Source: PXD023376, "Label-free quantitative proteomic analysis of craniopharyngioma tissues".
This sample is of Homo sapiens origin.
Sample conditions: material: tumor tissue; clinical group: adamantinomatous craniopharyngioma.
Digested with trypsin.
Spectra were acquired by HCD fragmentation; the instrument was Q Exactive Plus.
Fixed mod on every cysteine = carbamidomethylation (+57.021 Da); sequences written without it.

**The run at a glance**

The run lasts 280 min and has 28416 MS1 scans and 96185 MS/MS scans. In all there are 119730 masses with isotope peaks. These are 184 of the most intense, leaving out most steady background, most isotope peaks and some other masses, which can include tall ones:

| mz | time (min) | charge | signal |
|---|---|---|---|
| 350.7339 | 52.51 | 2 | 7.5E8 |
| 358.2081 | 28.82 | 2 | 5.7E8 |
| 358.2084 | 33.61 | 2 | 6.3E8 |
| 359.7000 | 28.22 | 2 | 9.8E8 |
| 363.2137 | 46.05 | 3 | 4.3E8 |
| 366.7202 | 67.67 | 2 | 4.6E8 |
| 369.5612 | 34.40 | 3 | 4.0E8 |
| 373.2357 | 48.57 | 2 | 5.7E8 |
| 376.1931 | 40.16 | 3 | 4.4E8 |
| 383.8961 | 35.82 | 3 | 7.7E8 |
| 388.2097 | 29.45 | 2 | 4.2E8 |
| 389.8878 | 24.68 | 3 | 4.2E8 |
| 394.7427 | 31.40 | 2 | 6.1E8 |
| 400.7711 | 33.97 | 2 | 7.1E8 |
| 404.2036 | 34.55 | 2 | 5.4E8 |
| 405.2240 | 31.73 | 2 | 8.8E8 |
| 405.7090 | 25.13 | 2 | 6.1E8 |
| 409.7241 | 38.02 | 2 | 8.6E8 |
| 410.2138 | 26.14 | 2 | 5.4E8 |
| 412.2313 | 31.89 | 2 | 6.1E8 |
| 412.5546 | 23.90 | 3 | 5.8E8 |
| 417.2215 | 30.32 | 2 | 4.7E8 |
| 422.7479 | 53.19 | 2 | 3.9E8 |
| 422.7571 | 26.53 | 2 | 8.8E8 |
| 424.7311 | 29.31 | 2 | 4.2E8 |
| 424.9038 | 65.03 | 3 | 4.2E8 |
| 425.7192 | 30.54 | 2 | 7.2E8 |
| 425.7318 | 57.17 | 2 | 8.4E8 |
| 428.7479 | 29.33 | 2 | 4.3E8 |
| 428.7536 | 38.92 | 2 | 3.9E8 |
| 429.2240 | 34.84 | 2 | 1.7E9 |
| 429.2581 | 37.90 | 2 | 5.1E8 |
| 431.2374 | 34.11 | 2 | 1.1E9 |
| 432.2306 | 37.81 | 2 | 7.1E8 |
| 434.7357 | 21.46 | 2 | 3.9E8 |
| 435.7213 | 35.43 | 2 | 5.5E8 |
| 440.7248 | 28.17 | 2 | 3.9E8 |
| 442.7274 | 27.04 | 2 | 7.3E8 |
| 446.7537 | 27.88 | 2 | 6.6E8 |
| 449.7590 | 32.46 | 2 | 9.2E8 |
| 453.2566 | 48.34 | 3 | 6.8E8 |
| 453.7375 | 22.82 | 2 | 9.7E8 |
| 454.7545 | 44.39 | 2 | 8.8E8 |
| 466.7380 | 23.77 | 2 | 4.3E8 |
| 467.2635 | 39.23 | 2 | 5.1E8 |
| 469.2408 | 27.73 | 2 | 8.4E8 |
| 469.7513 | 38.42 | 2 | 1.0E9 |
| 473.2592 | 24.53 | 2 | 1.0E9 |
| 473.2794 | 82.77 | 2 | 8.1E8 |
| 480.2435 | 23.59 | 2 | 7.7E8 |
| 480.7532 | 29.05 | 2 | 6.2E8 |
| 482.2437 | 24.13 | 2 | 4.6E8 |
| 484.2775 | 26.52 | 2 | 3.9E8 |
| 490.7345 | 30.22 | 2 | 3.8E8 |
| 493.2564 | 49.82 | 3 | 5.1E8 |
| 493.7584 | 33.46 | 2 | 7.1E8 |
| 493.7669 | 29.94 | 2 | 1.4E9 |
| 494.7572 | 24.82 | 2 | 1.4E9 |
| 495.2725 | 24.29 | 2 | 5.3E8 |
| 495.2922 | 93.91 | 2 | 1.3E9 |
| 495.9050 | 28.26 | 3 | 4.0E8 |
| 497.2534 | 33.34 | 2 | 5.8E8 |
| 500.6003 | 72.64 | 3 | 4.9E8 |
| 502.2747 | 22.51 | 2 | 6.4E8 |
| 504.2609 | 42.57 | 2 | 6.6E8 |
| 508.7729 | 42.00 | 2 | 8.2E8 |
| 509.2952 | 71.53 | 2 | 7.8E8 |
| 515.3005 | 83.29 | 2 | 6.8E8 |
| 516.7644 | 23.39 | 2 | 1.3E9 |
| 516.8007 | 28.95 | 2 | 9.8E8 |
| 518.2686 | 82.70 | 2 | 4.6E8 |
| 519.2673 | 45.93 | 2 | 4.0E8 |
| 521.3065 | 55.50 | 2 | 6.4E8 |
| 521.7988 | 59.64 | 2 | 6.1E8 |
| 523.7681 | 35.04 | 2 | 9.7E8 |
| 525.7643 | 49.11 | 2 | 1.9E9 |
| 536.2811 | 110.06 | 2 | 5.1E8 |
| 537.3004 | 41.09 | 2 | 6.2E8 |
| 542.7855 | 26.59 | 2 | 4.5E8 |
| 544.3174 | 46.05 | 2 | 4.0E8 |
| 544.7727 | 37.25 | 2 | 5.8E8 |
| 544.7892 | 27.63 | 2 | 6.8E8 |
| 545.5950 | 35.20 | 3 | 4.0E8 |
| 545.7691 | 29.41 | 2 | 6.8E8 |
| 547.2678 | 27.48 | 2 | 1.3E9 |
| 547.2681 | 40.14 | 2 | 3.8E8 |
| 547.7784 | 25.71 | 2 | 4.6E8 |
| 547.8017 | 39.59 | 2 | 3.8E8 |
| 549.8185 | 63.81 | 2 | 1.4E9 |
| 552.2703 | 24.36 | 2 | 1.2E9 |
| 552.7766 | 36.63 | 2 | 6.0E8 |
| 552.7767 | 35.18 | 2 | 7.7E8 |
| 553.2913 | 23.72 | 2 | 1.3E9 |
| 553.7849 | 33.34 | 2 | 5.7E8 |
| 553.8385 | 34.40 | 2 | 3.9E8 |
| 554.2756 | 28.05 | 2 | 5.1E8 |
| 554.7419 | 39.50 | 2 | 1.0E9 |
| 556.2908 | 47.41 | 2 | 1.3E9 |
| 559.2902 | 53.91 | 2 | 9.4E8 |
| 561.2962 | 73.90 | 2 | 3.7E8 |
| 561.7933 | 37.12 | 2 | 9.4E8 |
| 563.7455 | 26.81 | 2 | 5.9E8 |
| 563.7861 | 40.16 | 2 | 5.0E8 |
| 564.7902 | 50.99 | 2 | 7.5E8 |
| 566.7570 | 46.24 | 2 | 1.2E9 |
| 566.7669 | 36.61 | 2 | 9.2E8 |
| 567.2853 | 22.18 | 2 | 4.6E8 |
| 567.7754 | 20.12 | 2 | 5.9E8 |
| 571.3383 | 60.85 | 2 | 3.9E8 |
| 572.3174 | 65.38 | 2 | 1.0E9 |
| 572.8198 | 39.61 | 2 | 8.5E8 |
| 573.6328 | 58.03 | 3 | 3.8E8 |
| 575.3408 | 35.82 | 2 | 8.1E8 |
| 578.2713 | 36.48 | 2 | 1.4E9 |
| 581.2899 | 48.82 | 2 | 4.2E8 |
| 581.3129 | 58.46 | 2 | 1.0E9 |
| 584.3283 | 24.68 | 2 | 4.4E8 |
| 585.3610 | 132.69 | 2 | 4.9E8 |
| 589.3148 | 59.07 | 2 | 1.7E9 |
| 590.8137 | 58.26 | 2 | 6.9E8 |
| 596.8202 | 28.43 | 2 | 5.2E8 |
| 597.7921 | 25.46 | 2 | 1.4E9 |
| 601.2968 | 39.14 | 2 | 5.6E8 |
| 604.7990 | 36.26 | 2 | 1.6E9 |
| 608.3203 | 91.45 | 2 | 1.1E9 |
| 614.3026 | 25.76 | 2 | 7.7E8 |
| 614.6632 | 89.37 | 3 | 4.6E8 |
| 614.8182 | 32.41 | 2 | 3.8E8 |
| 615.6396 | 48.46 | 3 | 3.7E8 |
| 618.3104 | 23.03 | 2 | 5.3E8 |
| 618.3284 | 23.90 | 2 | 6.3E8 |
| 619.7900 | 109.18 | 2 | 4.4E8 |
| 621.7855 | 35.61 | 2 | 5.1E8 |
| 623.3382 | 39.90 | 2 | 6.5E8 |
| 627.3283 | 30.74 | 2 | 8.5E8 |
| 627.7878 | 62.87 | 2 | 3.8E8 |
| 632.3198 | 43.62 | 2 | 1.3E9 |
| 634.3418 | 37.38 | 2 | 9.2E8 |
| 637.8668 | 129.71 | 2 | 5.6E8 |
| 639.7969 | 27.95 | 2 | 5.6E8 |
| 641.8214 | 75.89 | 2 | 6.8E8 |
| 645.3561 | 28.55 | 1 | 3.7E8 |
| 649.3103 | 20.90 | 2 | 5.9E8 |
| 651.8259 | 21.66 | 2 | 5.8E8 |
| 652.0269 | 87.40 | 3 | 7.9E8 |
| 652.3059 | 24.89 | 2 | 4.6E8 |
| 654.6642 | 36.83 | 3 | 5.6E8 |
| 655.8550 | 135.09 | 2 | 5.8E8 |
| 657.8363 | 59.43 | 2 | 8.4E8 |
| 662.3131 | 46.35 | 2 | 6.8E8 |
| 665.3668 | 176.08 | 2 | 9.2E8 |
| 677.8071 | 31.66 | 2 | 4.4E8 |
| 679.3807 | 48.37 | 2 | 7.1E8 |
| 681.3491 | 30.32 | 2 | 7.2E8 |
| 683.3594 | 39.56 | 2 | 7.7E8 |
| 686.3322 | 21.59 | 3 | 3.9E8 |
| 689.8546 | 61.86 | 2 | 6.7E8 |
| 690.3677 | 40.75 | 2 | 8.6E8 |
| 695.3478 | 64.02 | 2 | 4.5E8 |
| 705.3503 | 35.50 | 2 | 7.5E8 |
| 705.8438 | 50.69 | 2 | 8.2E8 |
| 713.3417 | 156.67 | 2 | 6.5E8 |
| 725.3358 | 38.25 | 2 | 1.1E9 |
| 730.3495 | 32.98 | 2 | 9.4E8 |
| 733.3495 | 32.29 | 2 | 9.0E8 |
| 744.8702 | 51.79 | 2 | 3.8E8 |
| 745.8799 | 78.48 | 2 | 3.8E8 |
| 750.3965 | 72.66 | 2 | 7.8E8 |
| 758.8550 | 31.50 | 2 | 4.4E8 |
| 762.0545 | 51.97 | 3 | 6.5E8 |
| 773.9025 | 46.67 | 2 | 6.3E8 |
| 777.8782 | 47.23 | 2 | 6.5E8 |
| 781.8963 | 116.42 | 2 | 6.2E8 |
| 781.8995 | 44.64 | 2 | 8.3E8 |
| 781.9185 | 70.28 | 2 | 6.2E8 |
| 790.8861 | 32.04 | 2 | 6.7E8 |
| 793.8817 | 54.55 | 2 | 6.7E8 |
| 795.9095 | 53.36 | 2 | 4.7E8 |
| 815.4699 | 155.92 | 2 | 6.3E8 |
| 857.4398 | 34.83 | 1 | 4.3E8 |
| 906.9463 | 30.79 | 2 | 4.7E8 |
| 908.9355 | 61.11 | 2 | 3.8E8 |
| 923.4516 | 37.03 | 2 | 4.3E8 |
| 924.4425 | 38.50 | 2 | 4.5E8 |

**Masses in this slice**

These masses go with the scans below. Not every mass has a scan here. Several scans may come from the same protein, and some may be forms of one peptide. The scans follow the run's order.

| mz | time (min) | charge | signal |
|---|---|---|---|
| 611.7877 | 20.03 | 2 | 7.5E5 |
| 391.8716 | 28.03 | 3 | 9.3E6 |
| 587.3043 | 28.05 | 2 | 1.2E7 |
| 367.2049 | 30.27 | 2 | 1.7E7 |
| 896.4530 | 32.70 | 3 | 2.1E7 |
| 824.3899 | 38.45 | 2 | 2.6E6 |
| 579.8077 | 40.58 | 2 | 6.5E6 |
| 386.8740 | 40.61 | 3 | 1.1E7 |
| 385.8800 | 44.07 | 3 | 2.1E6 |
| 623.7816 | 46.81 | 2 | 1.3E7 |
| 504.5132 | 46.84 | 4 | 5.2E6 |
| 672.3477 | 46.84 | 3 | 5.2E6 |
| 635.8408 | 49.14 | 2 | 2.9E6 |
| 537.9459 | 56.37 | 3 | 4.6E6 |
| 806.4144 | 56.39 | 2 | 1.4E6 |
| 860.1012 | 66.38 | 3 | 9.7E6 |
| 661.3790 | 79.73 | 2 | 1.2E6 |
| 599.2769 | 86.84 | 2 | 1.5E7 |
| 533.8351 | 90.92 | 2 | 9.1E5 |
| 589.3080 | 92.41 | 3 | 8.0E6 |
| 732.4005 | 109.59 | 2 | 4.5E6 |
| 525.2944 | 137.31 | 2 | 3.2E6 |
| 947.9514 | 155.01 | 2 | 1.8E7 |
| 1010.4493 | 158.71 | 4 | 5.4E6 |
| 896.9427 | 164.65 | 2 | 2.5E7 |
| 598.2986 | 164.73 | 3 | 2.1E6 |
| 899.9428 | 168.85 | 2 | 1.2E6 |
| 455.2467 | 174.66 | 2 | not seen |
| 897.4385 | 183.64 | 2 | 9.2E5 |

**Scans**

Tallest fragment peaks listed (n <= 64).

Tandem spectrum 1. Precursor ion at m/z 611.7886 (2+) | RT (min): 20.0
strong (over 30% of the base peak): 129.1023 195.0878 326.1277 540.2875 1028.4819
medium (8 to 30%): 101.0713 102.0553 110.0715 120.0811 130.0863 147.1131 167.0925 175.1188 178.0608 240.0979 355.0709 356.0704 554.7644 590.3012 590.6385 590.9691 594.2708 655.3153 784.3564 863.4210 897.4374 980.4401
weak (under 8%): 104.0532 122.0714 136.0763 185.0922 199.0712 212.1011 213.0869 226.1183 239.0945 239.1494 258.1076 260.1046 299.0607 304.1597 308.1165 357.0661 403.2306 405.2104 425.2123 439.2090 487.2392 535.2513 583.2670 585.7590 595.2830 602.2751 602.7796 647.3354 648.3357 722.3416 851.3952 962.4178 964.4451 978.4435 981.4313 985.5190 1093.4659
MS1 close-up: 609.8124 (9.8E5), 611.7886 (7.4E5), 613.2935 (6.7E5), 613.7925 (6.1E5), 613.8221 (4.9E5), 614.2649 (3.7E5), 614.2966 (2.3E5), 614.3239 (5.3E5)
Interpretation: no peptide assigned

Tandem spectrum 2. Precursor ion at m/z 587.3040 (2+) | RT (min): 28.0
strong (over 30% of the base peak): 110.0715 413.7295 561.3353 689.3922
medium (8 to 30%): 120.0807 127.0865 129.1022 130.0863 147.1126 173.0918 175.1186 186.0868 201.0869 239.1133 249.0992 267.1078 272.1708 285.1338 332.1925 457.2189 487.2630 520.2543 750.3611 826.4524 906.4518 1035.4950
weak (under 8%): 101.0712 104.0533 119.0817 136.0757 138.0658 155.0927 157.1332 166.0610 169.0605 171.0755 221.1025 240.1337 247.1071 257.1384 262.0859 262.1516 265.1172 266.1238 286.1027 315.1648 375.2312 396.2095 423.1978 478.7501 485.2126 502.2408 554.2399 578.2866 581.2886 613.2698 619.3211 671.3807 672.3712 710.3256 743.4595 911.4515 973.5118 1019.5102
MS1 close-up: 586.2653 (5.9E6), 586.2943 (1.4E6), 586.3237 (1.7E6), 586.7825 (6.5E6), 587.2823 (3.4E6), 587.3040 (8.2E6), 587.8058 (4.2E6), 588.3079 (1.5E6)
Interpretation: AEFHQSVISR, probability 99%
Fragment assignments:
mz,ion
110.0715,imm(H)
689.3922,y6+
413.7295,y7++
561.3353,y5+
826.4524,y7+
487.2630,y8++
120.0807,imm(F)
285.1338,int. FH
175.1186,y1+
201.0869,b2+
173.0918,a2+
457.2189,a4+
672.3712,y6-NH3+
266.1238,int. HQ
101.0712,imm(Q)
485.2126,b4+
973.5118,y8+
375.2312,y3+
257.1384,int. FH-CO
262.1516,y2+
613.2698,b5+
671.3807,y6-H2O+
315.1648,int. QSV
478.7501,y8-NH3++

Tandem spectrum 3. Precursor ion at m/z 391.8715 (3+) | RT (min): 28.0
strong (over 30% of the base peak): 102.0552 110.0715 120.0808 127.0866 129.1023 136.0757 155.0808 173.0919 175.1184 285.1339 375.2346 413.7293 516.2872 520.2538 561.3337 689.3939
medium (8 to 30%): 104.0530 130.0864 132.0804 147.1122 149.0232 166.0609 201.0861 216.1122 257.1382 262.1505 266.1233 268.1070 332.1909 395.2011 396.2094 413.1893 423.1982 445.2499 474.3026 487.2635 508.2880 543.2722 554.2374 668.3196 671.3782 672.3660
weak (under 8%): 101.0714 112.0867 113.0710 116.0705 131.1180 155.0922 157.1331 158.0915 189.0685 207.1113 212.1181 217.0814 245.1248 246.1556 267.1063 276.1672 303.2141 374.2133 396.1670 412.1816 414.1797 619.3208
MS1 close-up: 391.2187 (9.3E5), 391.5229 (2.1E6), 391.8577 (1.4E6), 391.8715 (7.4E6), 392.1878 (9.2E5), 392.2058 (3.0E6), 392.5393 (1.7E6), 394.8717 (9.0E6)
The same neutral mass as scan 2, in a different charge state and at about the same time. Shared peaks include scan 2's b2+, y1+, y2+, y3+, y5+, y6+, y7++ and y8++.
Interpretation: AEFHQSVISR, probability 99%
Fragment assignments:
mz,ion
110.0715,imm(H)
689.3939,y6+
285.1339,int. FH
173.0919,a2+
175.1184,y1+
561.3337,y5+
413.7293,y7++
375.2346,y3+
102.0552,imm(E)
120.0808,imm(F)
262.1505,y2+
201.0861,b2+
257.1382,int. FH-CO
487.2635,y8++
672.3660,y6-NH3+
474.3026,y4+
543.2722,y9-NH3++
413.1893,int. FHQ
266.1233,int. HQ
671.3782,y6-H2O+
396.1670,int. EFH-H2O
158.0915,y1-NH3+
101.0714,imm(Q)
245.1248,y2-NH3+
112.0867,imm(R-NH3)
414.1797,int. EFH

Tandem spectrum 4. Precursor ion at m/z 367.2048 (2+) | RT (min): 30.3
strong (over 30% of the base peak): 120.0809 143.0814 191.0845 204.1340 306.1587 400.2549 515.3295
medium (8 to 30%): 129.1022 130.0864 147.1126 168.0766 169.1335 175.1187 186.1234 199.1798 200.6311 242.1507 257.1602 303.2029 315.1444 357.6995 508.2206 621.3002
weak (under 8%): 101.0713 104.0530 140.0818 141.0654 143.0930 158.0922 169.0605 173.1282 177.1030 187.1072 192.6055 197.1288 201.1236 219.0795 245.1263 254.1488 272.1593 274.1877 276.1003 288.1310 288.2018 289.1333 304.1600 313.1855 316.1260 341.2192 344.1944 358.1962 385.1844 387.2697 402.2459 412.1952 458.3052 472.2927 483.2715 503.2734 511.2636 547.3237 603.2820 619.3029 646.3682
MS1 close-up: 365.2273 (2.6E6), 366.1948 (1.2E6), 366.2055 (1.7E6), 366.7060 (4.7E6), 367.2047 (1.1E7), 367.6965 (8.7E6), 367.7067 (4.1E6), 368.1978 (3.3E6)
Interpretation: SMGAIVR, probability 98%
Fragment assignments:
mz,ion
515.3295,y5+
191.0845,a2+
175.1187,y1+
257.1602,y2-NH3+
242.1507,int. GAI
219.0795,b2+
458.3052,y4+
104.0530,imm(M)
387.2697,y3+
276.1003,b3+
158.0922,y1-NH3+
358.1962,precursor-H2O++
274.1877,y2+
646.3682,y6+
341.2192,int. GAIV

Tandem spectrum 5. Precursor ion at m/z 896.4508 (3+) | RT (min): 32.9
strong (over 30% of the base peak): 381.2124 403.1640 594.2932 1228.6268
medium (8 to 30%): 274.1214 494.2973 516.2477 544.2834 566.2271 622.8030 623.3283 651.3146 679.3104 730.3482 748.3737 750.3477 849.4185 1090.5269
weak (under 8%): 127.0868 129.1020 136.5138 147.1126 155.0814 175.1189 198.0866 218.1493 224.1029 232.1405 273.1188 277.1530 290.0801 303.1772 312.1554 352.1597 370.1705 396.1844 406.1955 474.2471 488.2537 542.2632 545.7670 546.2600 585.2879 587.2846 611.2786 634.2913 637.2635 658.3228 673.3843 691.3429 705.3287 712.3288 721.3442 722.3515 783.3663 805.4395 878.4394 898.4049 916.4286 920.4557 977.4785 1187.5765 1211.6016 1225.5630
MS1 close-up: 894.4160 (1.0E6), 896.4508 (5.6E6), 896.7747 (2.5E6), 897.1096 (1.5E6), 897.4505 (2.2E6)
Interpretation: unknown

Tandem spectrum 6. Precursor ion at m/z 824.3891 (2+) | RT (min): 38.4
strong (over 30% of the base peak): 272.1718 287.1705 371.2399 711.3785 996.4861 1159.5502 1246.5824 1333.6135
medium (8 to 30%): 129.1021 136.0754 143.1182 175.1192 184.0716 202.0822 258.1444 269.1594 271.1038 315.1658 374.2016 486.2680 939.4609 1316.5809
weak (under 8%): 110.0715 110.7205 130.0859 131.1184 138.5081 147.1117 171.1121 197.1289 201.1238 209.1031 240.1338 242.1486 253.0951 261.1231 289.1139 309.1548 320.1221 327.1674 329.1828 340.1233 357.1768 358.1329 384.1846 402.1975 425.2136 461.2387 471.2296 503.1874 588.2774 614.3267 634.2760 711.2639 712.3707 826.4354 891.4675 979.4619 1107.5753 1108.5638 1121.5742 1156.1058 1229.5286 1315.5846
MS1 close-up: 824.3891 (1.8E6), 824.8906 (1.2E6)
Interpretation: GSGISSYGNNPQDVPR, probability 99%
Fragment assignments:
mz,ion
996.4861,y9+
272.1718,y2+
1333.6135,y12+
711.3785,y6+
1246.5824,y11+
371.2399,y3+
1159.5502,y10+
287.1705,a4+
939.4609,y8+
184.0716,b3-H2O+
143.1182,int. GI-CO
175.1192,y1+
136.0754,imm(Y)
315.1658,b4+
486.2680,y4+
374.2016,a5+
1316.5809,y12-NH3+
258.1444,int. SGI
202.0822,b3+
614.3267,y5+
402.1975,b5+
201.1238,int. IS
979.4619,y9-NH3+
240.1338,int. SGI-H2O
384.1846,b5-H2O+
171.1121,int. GI
197.1289,int. VP

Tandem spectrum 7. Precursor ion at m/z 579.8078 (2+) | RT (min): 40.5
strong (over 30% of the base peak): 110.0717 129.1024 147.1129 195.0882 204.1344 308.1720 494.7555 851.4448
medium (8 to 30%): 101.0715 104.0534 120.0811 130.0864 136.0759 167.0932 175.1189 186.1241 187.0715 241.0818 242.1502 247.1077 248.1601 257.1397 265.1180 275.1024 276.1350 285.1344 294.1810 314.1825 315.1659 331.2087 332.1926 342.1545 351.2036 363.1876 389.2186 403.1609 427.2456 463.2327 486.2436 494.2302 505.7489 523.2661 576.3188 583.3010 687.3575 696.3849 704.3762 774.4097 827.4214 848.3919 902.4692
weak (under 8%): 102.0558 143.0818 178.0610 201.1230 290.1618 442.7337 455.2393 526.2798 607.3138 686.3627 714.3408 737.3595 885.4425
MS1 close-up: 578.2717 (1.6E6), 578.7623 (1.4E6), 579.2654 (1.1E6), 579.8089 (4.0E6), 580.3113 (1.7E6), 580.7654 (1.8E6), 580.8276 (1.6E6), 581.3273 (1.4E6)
Interpretation: IGHFQLMQGK, probability 99%
Fragment assignments:
mz,ion
110.0717,imm(H)
494.7555,y8++
204.1344,y2+
851.4448,y7+
129.1024,y1-H2O+
308.1720,b3+
147.1129,y1+
195.0882,int. GH
101.0715,imm(Q)
523.2661,y9++
315.1659,y3-NH3+
463.2327,y4+
332.1926,y3+
130.0864,y1-NH3+
583.3010,b5+
576.3188,y5+
120.0811,imm(F)
704.3762,y6+
314.1825,y3-H2O+
696.3849,b6+
285.1344,int. HF
186.1241,y2-H2O+
242.1502,int. QL
257.1397,int. HF-CO
167.0932,int. GH-CO
104.0534,imm(M)
389.2186,int. FQL
427.2456,a4+
827.4214,b7+
276.1350,int. FQ
486.2436,y8-NH3++
342.1545,int. GHF
455.2393,b4+
290.1618,b3-H2O+
526.2798,int. HFQL

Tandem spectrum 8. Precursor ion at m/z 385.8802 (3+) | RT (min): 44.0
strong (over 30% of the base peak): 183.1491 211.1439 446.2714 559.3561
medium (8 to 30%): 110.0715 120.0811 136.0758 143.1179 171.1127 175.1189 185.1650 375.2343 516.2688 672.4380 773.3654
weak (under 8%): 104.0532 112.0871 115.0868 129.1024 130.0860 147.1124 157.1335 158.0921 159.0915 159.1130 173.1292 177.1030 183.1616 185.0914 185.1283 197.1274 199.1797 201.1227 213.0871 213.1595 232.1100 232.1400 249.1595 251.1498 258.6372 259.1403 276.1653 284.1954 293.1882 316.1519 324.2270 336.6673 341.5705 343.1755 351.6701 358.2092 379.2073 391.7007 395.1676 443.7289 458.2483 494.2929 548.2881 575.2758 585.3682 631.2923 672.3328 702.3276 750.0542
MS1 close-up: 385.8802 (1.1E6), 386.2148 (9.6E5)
Interpretation: AVVLAAN[+0.9840]HFGR, probability 99%
Fragment assignments:
mz,ion
175.1189,y1+
143.1179,a2+
773.3654,y7+
120.0811,imm(F)
110.0715,imm(H)
171.1127,b2+
516.2688,y4+
702.3276,y6+
631.2923,y5+
443.7289,y8++
379.2073,y3+
258.6372,y4++
316.1519,y5++
112.0871,imm(R-NH3)
351.6701,y6++
284.1954,int. VLA
232.1400,y2+
395.1676,int. AAN[+0.9840]H
158.0921,y1-NH3+

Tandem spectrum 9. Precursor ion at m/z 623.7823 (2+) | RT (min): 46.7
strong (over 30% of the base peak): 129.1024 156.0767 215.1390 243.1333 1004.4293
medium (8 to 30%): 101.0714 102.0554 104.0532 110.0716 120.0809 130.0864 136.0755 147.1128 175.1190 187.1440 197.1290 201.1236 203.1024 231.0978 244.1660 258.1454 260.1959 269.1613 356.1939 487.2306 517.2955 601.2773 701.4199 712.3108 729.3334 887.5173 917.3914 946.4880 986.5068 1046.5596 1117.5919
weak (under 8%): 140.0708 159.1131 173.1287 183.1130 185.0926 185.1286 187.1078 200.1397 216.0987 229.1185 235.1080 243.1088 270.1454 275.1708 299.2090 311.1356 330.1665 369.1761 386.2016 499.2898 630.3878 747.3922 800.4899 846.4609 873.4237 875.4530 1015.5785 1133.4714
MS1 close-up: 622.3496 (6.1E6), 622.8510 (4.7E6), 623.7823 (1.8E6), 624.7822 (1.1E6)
Interpretation: LESGMQNMSIH, probability 99%
Fragment assignments:
mz,ion
215.1390,a2+
156.0767,y1+
243.1333,b2+
1004.4293,y9+
110.0716,imm(H)
101.0714,imm(Q)
104.0532,imm(M)
601.2773,y5+
356.1939,y3+
102.0554,imm(E)
712.3108,y6-NH3+
487.2306,y4+
269.1613,y2+
917.3914,y8+
729.3334,y6+
201.1236,int. SI
369.1761,b4-H2O+
243.1088,int. QN
183.1130,int. SI-H2O
1133.4714,y10+
173.1287,int. SI-CO
330.1665,b3+

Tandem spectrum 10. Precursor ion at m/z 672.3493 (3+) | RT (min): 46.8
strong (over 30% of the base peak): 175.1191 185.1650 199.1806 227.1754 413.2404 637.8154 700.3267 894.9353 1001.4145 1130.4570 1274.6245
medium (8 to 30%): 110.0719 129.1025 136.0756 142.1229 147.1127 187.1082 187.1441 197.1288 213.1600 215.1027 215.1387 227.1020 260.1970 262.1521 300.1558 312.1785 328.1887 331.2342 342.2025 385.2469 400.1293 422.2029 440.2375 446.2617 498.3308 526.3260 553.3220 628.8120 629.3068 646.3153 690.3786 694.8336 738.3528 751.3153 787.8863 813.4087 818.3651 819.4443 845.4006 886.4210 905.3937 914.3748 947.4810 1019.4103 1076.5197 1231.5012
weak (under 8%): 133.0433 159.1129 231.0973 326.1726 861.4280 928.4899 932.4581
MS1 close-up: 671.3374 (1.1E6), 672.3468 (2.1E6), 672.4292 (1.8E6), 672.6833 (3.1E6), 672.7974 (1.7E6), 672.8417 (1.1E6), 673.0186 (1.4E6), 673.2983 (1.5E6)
Interpretation: ILVDVSNPTEQEHLQHR, probability 99%
Fragment assignments:
mz,ion
199.1806,a2+
227.1754,b2+
637.8154,y10++
175.1191,y1+
1274.6245,y10+
894.9353,y15++
185.1650,int. LV-CO
845.4006,y14++
738.3528,y12++
213.1600,int. LV
187.1082,int. VS
110.0719,imm(H)
787.8863,y13++
215.1027,int. VD
440.2375,y3+
690.3786,y5+
312.1785,y2+
328.1887,int. LVD
553.3220,y4+
694.8336,y11++
947.4810,y7+
1076.5197,y8+
629.3068,y10-NH3++
628.8120,y10-H2O++
886.4210,y15-NH3++
159.1129,int. VS-CO
231.0973,int. TE
Likely interfering peptide: LTESYCETWR, 2+, precursor 672.80. Ions: b2+ 215.1387, y5+ 751.3153, y7+ 1001.4145, y8+ 1130.4570, y9+ 1231.5012

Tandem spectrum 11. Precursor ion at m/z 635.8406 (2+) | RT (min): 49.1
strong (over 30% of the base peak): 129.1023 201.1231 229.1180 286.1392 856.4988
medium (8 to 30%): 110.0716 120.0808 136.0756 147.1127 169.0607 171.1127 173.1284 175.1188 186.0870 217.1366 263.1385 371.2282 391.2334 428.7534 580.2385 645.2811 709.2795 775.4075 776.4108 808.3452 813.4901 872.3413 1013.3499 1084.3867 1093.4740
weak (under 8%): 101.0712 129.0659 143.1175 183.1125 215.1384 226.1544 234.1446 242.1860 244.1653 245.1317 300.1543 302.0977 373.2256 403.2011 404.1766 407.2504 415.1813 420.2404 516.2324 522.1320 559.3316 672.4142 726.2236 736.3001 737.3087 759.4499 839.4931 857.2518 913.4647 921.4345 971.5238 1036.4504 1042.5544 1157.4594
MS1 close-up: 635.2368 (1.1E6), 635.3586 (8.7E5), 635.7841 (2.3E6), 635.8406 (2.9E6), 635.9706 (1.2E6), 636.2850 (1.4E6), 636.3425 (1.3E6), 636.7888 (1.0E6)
Interpretation: LDADPSLQR[+0.9840]VR, probability 90%
Fragment assignments:
mz,ion
856.4988,y7+
201.1231,a2+
229.1180,b2+
175.1188,y1+
428.7534,y7++
300.1543,b3+
415.1813,b4+
759.4499,y6+
559.3316,y4+
420.2404,y7-NH3++
302.0977,int. DAD
971.5238,y8+
101.0712,imm(Q)
1042.5544,y9+
672.4142,y5+

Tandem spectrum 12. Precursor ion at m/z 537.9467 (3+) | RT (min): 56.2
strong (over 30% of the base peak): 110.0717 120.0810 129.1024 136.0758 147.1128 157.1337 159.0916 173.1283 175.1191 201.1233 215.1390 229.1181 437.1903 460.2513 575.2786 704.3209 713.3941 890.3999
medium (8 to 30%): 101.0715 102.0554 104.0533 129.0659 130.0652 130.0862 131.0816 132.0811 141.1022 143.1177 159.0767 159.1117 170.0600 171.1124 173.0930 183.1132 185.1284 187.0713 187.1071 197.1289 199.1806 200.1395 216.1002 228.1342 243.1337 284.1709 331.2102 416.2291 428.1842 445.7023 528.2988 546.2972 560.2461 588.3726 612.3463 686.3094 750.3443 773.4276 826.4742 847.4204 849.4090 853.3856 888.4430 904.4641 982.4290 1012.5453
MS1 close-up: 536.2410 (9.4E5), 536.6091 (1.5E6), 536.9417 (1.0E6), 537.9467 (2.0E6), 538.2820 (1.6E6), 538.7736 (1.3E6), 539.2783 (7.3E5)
Interpretation: VEELEGEITTLNHK, probability 99%
Fragment assignments:
mz,ion
201.1233,a2+
110.0717,imm(H)
129.1024,y1-H2O+
147.1128,y1+
229.1181,b2+
713.3941,y6+
130.0862,y1-NH3+
102.0554,imm(E)
1012.5453,y9+
612.3463,y5+
826.4742,y7+
284.1709,y2+
Likely interfering peptide: ALWEDEGVR, 2+, precursor 537.76. Ions: y1+ 175.1191, b2+ 185.1284, y3+ 331.2102, y4+ 460.2513, y5+ 575.2786, y6+ 704.3209, y7+ 890.3999

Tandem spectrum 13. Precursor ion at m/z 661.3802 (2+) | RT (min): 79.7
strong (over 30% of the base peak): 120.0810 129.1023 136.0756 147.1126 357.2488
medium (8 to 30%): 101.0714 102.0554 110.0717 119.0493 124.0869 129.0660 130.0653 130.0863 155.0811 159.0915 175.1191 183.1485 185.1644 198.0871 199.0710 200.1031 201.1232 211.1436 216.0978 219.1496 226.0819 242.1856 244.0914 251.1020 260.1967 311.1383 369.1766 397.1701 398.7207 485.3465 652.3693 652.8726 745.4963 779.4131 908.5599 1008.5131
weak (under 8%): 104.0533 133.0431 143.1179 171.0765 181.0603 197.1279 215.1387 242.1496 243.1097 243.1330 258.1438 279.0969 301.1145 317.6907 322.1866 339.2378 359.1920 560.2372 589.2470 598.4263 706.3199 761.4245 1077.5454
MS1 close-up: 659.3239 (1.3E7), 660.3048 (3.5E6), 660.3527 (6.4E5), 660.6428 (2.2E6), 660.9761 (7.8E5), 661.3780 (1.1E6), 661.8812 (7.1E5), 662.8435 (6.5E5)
Interpretation: QS[+27.9949]GLYFIKPLK, probability 70%
Fragment assignments:
mz,ion
136.0756,imm(Y)
129.1023,y1-H2O+
147.1126,y1+
357.2488,y3+
120.0810,imm(F)
130.0863,y1-NH3+
101.0714,a1+
216.0978,a2+
244.0914,b2+
908.5599,y7+
745.4963,y6+
260.1967,y2+
652.8726,precursor-H2O++ isotope
183.1485,int. PL-CO
485.3465,y4+
397.1701,b4-NH3+
652.3693,precursor-H2O++
226.0819,b2-H2O+
311.1383,int. YF
211.1436,int. PL
242.1856,y2-H2O+
301.1145,b3+
560.2372,b5-NH3+
706.3199,b6-H2O+
598.4263,y5+
339.2378,y3-H2O+

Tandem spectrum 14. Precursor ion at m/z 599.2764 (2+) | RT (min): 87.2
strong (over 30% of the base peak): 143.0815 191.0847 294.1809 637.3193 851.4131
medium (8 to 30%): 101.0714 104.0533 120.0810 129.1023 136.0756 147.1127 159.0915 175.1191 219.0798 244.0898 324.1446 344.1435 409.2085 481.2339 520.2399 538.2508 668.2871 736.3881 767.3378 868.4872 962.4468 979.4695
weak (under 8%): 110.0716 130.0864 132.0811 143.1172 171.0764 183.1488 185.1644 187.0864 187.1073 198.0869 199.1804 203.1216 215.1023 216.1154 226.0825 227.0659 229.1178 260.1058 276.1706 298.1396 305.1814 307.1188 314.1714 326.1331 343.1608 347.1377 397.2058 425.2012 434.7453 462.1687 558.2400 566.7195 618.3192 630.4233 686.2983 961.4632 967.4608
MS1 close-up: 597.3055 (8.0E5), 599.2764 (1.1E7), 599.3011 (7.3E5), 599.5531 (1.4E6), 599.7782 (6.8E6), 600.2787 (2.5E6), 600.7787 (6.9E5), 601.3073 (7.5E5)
Interpretation: SMQDVVEDFK, probability 99%
Fragment assignments:
mz,ion
191.0847,a2+
294.1809,y2+
851.4131,y7+
637.3193,y5+
101.0714,imm(Q)
538.2508,y4+
962.4468,y8-NH3+
979.4695,y8+
409.2085,y3+
481.2339,y8-H2O++
736.3881,y6+
147.1127,y1+
129.1023,y1-H2O+
219.0798,b2+
120.0810,imm(F)
344.1435,int. VED
104.0533,imm(M)
520.2399,y4-H2O+
343.1608,int. QDV
130.0864,y1-NH3+
961.4632,y8-H2O+
462.1687,b4+
229.1178,int. VE
326.1331,int. VED-H2O
314.1714,int. DVV
260.1058,int. MQ
276.1706,y2-H2O+
215.1023,int. DV
347.1377,b3+
187.1073,int. DV-CO

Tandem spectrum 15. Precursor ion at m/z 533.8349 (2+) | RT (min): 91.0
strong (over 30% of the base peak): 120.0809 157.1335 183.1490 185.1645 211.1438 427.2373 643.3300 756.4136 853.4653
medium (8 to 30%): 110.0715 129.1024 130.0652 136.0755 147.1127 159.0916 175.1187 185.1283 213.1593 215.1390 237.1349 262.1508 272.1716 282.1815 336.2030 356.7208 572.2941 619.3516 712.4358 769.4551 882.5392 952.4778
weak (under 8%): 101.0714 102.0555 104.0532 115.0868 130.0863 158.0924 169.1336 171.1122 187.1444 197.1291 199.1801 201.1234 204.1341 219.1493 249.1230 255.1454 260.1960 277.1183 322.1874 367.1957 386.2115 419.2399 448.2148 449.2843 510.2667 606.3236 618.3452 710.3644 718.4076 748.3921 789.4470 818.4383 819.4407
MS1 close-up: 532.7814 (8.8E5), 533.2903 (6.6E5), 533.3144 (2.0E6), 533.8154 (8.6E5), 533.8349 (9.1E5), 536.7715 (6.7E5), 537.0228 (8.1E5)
Interpretation: ALLGPQNLIK, probability 90%
Fragment assignments:
mz,ion
157.1335,a2+
185.1283,b2+
769.4551,y7+
147.1127,y1+
882.5392,y8+
129.1024,y1-H2O+
712.4358,y6+
356.7208,y6++
130.0863,y1-NH3+
260.1960,y2+
101.0714,imm(Q)

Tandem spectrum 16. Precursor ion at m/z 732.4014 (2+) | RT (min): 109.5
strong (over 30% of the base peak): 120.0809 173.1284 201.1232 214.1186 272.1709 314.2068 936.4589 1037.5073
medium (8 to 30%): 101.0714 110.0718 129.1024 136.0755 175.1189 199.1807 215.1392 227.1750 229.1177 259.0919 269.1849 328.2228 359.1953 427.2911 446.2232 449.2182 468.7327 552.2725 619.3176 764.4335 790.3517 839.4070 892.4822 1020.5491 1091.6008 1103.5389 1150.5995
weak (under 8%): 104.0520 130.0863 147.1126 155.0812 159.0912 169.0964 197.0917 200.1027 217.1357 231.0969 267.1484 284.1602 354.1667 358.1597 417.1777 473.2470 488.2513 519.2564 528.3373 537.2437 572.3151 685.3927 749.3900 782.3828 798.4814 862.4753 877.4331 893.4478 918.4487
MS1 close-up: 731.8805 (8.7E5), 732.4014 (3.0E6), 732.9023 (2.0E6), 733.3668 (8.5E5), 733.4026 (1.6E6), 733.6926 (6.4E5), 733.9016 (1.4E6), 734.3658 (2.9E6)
Interpretation: SIIITPGYGLCAAK, probability 99%
Fragment assignments:
mz,ion
936.4589,y9+
201.1232,b2+
314.2068,b3+
173.1284,a2+
1037.5073,y10+
468.7327,y9++
227.1750,int. II
199.1807,int. II-CO
136.0755,imm(Y)
839.4070,y8+
1150.5995,y11+
449.2182,y4+
215.1392,int. IT
129.1024,y1-H2O+
328.2228,int. IIT
619.3176,y6+
427.2911,b4+
147.1126,y1+
130.0863,y1-NH3+
782.3828,y7+
519.2564,y10++
528.3373,b5+
155.0812,int. PG
488.2513,int. PGYGL

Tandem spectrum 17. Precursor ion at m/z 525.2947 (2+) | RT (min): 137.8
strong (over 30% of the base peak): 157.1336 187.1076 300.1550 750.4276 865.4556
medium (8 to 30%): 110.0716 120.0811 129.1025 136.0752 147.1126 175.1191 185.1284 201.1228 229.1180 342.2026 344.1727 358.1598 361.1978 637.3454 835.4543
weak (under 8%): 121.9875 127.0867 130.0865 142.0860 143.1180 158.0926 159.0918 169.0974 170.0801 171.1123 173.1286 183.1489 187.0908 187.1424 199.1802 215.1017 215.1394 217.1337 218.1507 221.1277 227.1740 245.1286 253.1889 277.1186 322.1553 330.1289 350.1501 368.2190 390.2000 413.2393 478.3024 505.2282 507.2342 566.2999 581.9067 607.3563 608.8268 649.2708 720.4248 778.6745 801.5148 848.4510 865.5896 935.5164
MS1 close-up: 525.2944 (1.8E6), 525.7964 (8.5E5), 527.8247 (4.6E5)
Interpretation: AIDLLYWR, probability 99%
Fragment assignments:
mz,ion
157.1336,a2+
865.4556,y6+
300.1550,b3+
750.4276,y5+
637.3454,y4+
175.1191,y1+
185.1284,b2+
201.1228,int. ID-CO
229.1180,int. ID
342.2026,int. IDL
344.1727,y2-NH3+
136.0752,imm(Y)
361.1978,y2+
507.2342,y3-NH3+
413.2393,b4+
159.0918,imm(W)
199.1802,int. LL-CO
158.0926,y1-NH3+
350.1501,int. YW
227.1740,int. LL
322.1553,int. YW-CO

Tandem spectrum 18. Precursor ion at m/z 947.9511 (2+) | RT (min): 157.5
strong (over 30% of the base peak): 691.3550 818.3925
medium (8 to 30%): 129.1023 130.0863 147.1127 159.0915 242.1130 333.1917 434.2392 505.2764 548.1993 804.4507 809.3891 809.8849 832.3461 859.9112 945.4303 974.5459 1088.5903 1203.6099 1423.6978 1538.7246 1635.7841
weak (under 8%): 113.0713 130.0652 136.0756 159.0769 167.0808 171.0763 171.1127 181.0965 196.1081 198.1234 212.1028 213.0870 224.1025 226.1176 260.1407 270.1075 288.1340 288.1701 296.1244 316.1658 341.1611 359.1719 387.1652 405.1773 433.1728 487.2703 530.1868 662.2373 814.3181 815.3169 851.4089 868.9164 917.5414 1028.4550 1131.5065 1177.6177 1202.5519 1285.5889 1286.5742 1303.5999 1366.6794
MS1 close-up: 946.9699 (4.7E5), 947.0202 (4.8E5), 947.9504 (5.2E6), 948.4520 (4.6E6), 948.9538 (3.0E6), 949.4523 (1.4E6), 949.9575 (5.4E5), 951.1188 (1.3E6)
Interpretation: ASTPN[+0.9840]GYDNGIIWATWK, probability 99%
Fragment assignments:
mz,ion
818.3925,y14++
691.3550,y5+
333.1917,y2+
159.0915,imm(W)
434.2392,y3+
505.2764,y4+
548.1993,int. PN[+0.9840]GYD
147.1127,y1+
242.1130,b3-H2O+
1203.6099,y10+
974.5459,y8+
1088.5903,y9+
1538.7246,y13+
809.8849,y14-NH3++
1635.7841,y14+
859.9112,y15-H2O++
809.3891,y14-H2O++
1423.6978,y12+
130.0863,y1-NH3+
129.1023,y1-H2O+
868.9164,y15++
270.1075,int. PN[+0.9840]G
213.0870,int. PN[+0.9840]
136.0756,imm(Y)
1366.6794,y11+
288.1340,int. TW
433.1728,int. PN[+0.9840]GY
662.2373,int. PN[+0.9840]GYDN
341.1611,int. WAT-H2O
171.1127,int. GI
260.1407,int. TW-CO
487.2703,y4-H2O+
316.1658,y2-NH3+
159.0769,b2+
359.1719,int. WAT

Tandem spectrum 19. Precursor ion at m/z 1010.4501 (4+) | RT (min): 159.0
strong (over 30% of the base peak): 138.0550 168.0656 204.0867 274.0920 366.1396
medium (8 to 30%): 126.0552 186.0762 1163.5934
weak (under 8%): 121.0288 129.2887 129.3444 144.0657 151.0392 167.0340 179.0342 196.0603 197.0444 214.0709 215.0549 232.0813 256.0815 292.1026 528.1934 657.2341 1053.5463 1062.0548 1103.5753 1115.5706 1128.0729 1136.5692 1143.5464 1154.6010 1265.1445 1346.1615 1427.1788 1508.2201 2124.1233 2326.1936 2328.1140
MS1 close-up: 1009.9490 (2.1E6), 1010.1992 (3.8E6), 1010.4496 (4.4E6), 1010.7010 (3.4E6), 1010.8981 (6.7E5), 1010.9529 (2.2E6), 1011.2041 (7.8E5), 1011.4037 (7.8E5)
Interpretation: no reliable match

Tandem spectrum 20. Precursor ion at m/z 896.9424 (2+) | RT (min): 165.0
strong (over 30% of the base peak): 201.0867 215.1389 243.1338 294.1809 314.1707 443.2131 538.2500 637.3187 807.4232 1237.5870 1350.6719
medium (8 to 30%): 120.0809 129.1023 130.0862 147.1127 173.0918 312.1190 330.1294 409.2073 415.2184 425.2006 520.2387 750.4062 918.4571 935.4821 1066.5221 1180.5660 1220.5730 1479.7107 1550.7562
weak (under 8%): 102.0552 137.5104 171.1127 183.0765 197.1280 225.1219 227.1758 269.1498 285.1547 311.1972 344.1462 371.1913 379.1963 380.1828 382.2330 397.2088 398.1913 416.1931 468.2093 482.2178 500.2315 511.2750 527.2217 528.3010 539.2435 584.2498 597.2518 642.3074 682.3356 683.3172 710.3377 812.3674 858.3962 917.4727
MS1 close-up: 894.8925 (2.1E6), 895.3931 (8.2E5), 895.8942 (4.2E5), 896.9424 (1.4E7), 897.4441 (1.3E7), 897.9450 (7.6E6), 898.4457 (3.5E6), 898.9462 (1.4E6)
Interpretation: LEAELGNMQGLVEDFK, probability 99%
Fragment assignments:
mz,ion
243.1338,b2+
1237.5870,y11+
314.1707,b3+
807.4232,y7+
215.1389,a2+
294.1809,y2+
538.2500,y4+
443.2131,b4+
201.0867,int. EA
637.3187,y5+
1350.6719,y12+
1066.5221,y9+
935.4821,y8+
1180.5660,y10+
409.2073,y3+
330.1294,int. EAE
918.4571,y8-NH3+
147.1127,y1+
1550.7562,y14+
415.2184,a4+
129.1023,y1-H2O+
520.2387,y4-H2O+
1479.7107,y13+
312.1190,int. EAE-H2O
425.2006,b4-H2O+
130.0862,y1-NH3+
120.0809,imm(F)
173.0918,int. EA-CO
750.4062,y6+
102.0552,imm(E)
917.4727,y8-H2O+
183.0765,int. EA-H2O
285.1547,int. LGN
416.1931,int. LGNM
710.3377,b7-NH3+
344.1462,int. VED
858.3962,b8+
225.1219,b2-H2O+
371.1913,int. AELG
171.1127,int. LG

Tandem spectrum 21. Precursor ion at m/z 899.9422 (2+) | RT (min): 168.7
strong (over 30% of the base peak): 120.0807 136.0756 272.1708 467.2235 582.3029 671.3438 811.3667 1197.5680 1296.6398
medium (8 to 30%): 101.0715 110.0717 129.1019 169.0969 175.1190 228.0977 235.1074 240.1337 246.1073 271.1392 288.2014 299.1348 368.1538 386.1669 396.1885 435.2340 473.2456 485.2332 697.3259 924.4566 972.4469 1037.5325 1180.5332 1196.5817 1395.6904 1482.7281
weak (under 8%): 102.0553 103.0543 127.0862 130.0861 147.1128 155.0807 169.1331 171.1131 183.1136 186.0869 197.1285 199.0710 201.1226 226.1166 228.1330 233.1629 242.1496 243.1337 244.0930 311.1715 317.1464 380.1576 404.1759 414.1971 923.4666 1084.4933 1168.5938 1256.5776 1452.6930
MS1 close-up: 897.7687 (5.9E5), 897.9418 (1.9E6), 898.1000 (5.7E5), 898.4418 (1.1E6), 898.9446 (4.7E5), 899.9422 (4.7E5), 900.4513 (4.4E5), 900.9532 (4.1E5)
Interpretation: SGTASVVCLLNN[+0.9840]FYPR, probability 99%
Fragment assignments:
mz,ion
582.3029,y4+
1296.6398,y10+
1197.5680,y9+
120.0807,imm(F)
136.0756,imm(Y)
272.1708,y2+
811.3667,y6+
924.4566,y7+
485.2332,b6-H2O+
1037.5325,y8+
175.1190,y1+
228.0977,b3-H2O+
1482.7281,y12+
435.2340,y3+
697.3259,y5+
299.1348,b4-H2O+
386.1669,b5-H2O+
246.1073,b3+
1395.6904,y11+
1180.5332,y9-NH3+
317.1464,b4+
404.1759,b5+
228.1330,int. LN

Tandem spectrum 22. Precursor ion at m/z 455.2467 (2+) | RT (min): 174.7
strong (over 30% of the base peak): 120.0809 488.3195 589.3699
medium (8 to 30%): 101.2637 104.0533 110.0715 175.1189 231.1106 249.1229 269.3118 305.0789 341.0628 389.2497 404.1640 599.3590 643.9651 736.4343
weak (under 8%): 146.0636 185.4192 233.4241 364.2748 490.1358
Interpretation: [+42.0106]-MFTVLTR, probability 99%
Fragment assignments:
mz,ion
120.0809,imm(F)
488.3195,y4+
589.3699,y5+
389.2497,y3+
175.1189,y1+
736.4343,y6+
404.1640,b3-H2O+
104.0533,imm(M)
231.1106,int. FT-H2O
249.1229,int. FT
146.0636,a1+

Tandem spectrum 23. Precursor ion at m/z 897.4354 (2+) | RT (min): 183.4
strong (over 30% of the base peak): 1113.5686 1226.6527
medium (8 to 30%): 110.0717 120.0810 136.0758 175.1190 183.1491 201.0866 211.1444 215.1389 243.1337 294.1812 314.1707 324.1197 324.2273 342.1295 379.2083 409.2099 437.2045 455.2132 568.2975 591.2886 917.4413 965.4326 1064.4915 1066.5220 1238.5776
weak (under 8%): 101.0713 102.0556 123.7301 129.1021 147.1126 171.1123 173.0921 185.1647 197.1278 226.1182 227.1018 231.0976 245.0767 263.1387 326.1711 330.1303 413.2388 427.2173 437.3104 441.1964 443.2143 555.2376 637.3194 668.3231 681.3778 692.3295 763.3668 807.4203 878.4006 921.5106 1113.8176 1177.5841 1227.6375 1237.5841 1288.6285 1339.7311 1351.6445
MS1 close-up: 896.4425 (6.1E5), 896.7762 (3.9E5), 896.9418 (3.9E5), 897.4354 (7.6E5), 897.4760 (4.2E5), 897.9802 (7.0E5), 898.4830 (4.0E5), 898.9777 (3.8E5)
Compared with scan 20, this peptide measures about 0.99 Da heavier. The peaks in common include that scan's b3+, b4+, y1+, y2+, y3+, y5+, y7+ and y9+. Moved by the same mass: scan 20's y11+ to 1238.5776, y12+ to 1351.6445.
Interpretation: LEAELGN[+0.9840]MQGLVEDFK, probability 95%
Fragment assignments:
mz,ion
314.1707,b3+
243.1337,b2+
215.1389,a2+
120.0810,imm(F)
1238.5776,y11+
409.2099,y3+
1066.5220,y9+
294.1812,y2+
443.2143,b4+
101.0713,imm(Q)
637.3194,y5+
147.1126,y1+
129.1021,y1-H2O+
807.4203,y7+
102.0556,imm(E)
1351.6445,y12+
330.1303,int. EAE

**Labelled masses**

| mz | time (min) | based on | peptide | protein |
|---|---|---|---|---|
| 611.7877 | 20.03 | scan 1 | unknown | - |
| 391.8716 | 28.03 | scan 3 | AEFHQSVISR | DSG3 |
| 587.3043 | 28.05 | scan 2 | AEFHQSVISR | DSG3 |
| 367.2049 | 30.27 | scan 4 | SMGAIVR | NNT |
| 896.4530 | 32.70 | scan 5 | unknown | - |
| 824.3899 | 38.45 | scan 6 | GSGISSYGNNPQDVPR | ENTPD3 |
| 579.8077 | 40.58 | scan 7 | IGHFQLMQGK | IVD |
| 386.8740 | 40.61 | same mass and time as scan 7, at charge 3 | IGHFQLMQGK | IVD |
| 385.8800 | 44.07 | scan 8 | AVVLAAN[+0.9840]HFGR | NNT |
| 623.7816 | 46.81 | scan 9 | LESGMQNMSIH | KRT8 (or a close relative) |
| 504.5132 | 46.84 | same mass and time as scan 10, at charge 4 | ILVDVSNPTEQEHLQHR | STEAP3 |
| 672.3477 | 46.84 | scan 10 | ILVDVSNPTEQEHLQHR | STEAP3 |
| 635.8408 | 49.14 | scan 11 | LDADPSLQR[+0.9840]VR | KRT7 (or a close relative) |
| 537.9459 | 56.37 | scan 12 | VEELEGEITTLNHK | BST2 |
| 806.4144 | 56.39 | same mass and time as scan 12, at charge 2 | VEELEGEITTLNHK | BST2 |
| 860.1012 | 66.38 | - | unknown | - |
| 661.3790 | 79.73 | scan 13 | QS[+27.9949]GLYFIKPLK (uncertain) | FGG, if the peptide is right |
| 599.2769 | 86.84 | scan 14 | SMQDVVEDFK | KRT7 (or a close relative) |
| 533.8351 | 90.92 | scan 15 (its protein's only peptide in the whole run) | ALLGPQNLIK | ARHGEF37 (rests on one peptide) |
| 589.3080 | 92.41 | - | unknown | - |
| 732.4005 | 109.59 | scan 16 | SIIITPGYGLCAAK | NNT |
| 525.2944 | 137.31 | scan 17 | AIDLLYWR | RTN1 |
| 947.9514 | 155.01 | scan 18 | ASTPN[+0.9840]GYDNGIIWATWK | FGG |
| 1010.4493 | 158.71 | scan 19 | unknown | - |
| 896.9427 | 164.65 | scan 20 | LEAELGNMQGLVEDFK | KRT8 (or a close relative) |
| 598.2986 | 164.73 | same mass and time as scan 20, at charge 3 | LEAELGNMQGLVEDFK | KRT8 (or a close relative) |
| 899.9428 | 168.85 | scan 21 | SGTASVVCLLNN[+0.9840]FYPR | Immunoglobulin kappa light chain (P0DOX7) (or a close relative) |
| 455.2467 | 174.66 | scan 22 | [+42.0106]-MFTVLTR | ENTPD3 |
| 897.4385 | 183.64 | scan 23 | LEAELGN[+0.9840]MQGLVEDFK | KRT8 (or a close relative) |

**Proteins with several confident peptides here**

- Scans 4, 8 and 16: 3 peptides of NAD(P) transhydrogenase, mitochondrial (NNT, Q13423). These scans cover residues 203-213, 248-254 and 926-939 of its 1086 residues.
- Scans 6 and 22: 2 peptides of Ectonucleoside triphosphate diphosphohydrolase 3 (ENTPD3, O75355). These scans cover residues 1-7 and 96-111 of its 529 residues.
- Scans 9, 20 and 23: 2 peptides of Keratin, type II cytoskeletal 8 (KRT8, P05787). These scans cover residues 161-176 and 402-412 of its 483 residues.
- Scans 11 and 14: 2 peptides of Keratin, type II cytoskeletal 7 (KRT7, P08729). These scans cover residues 78-88 and 168-177 of its 469 residues.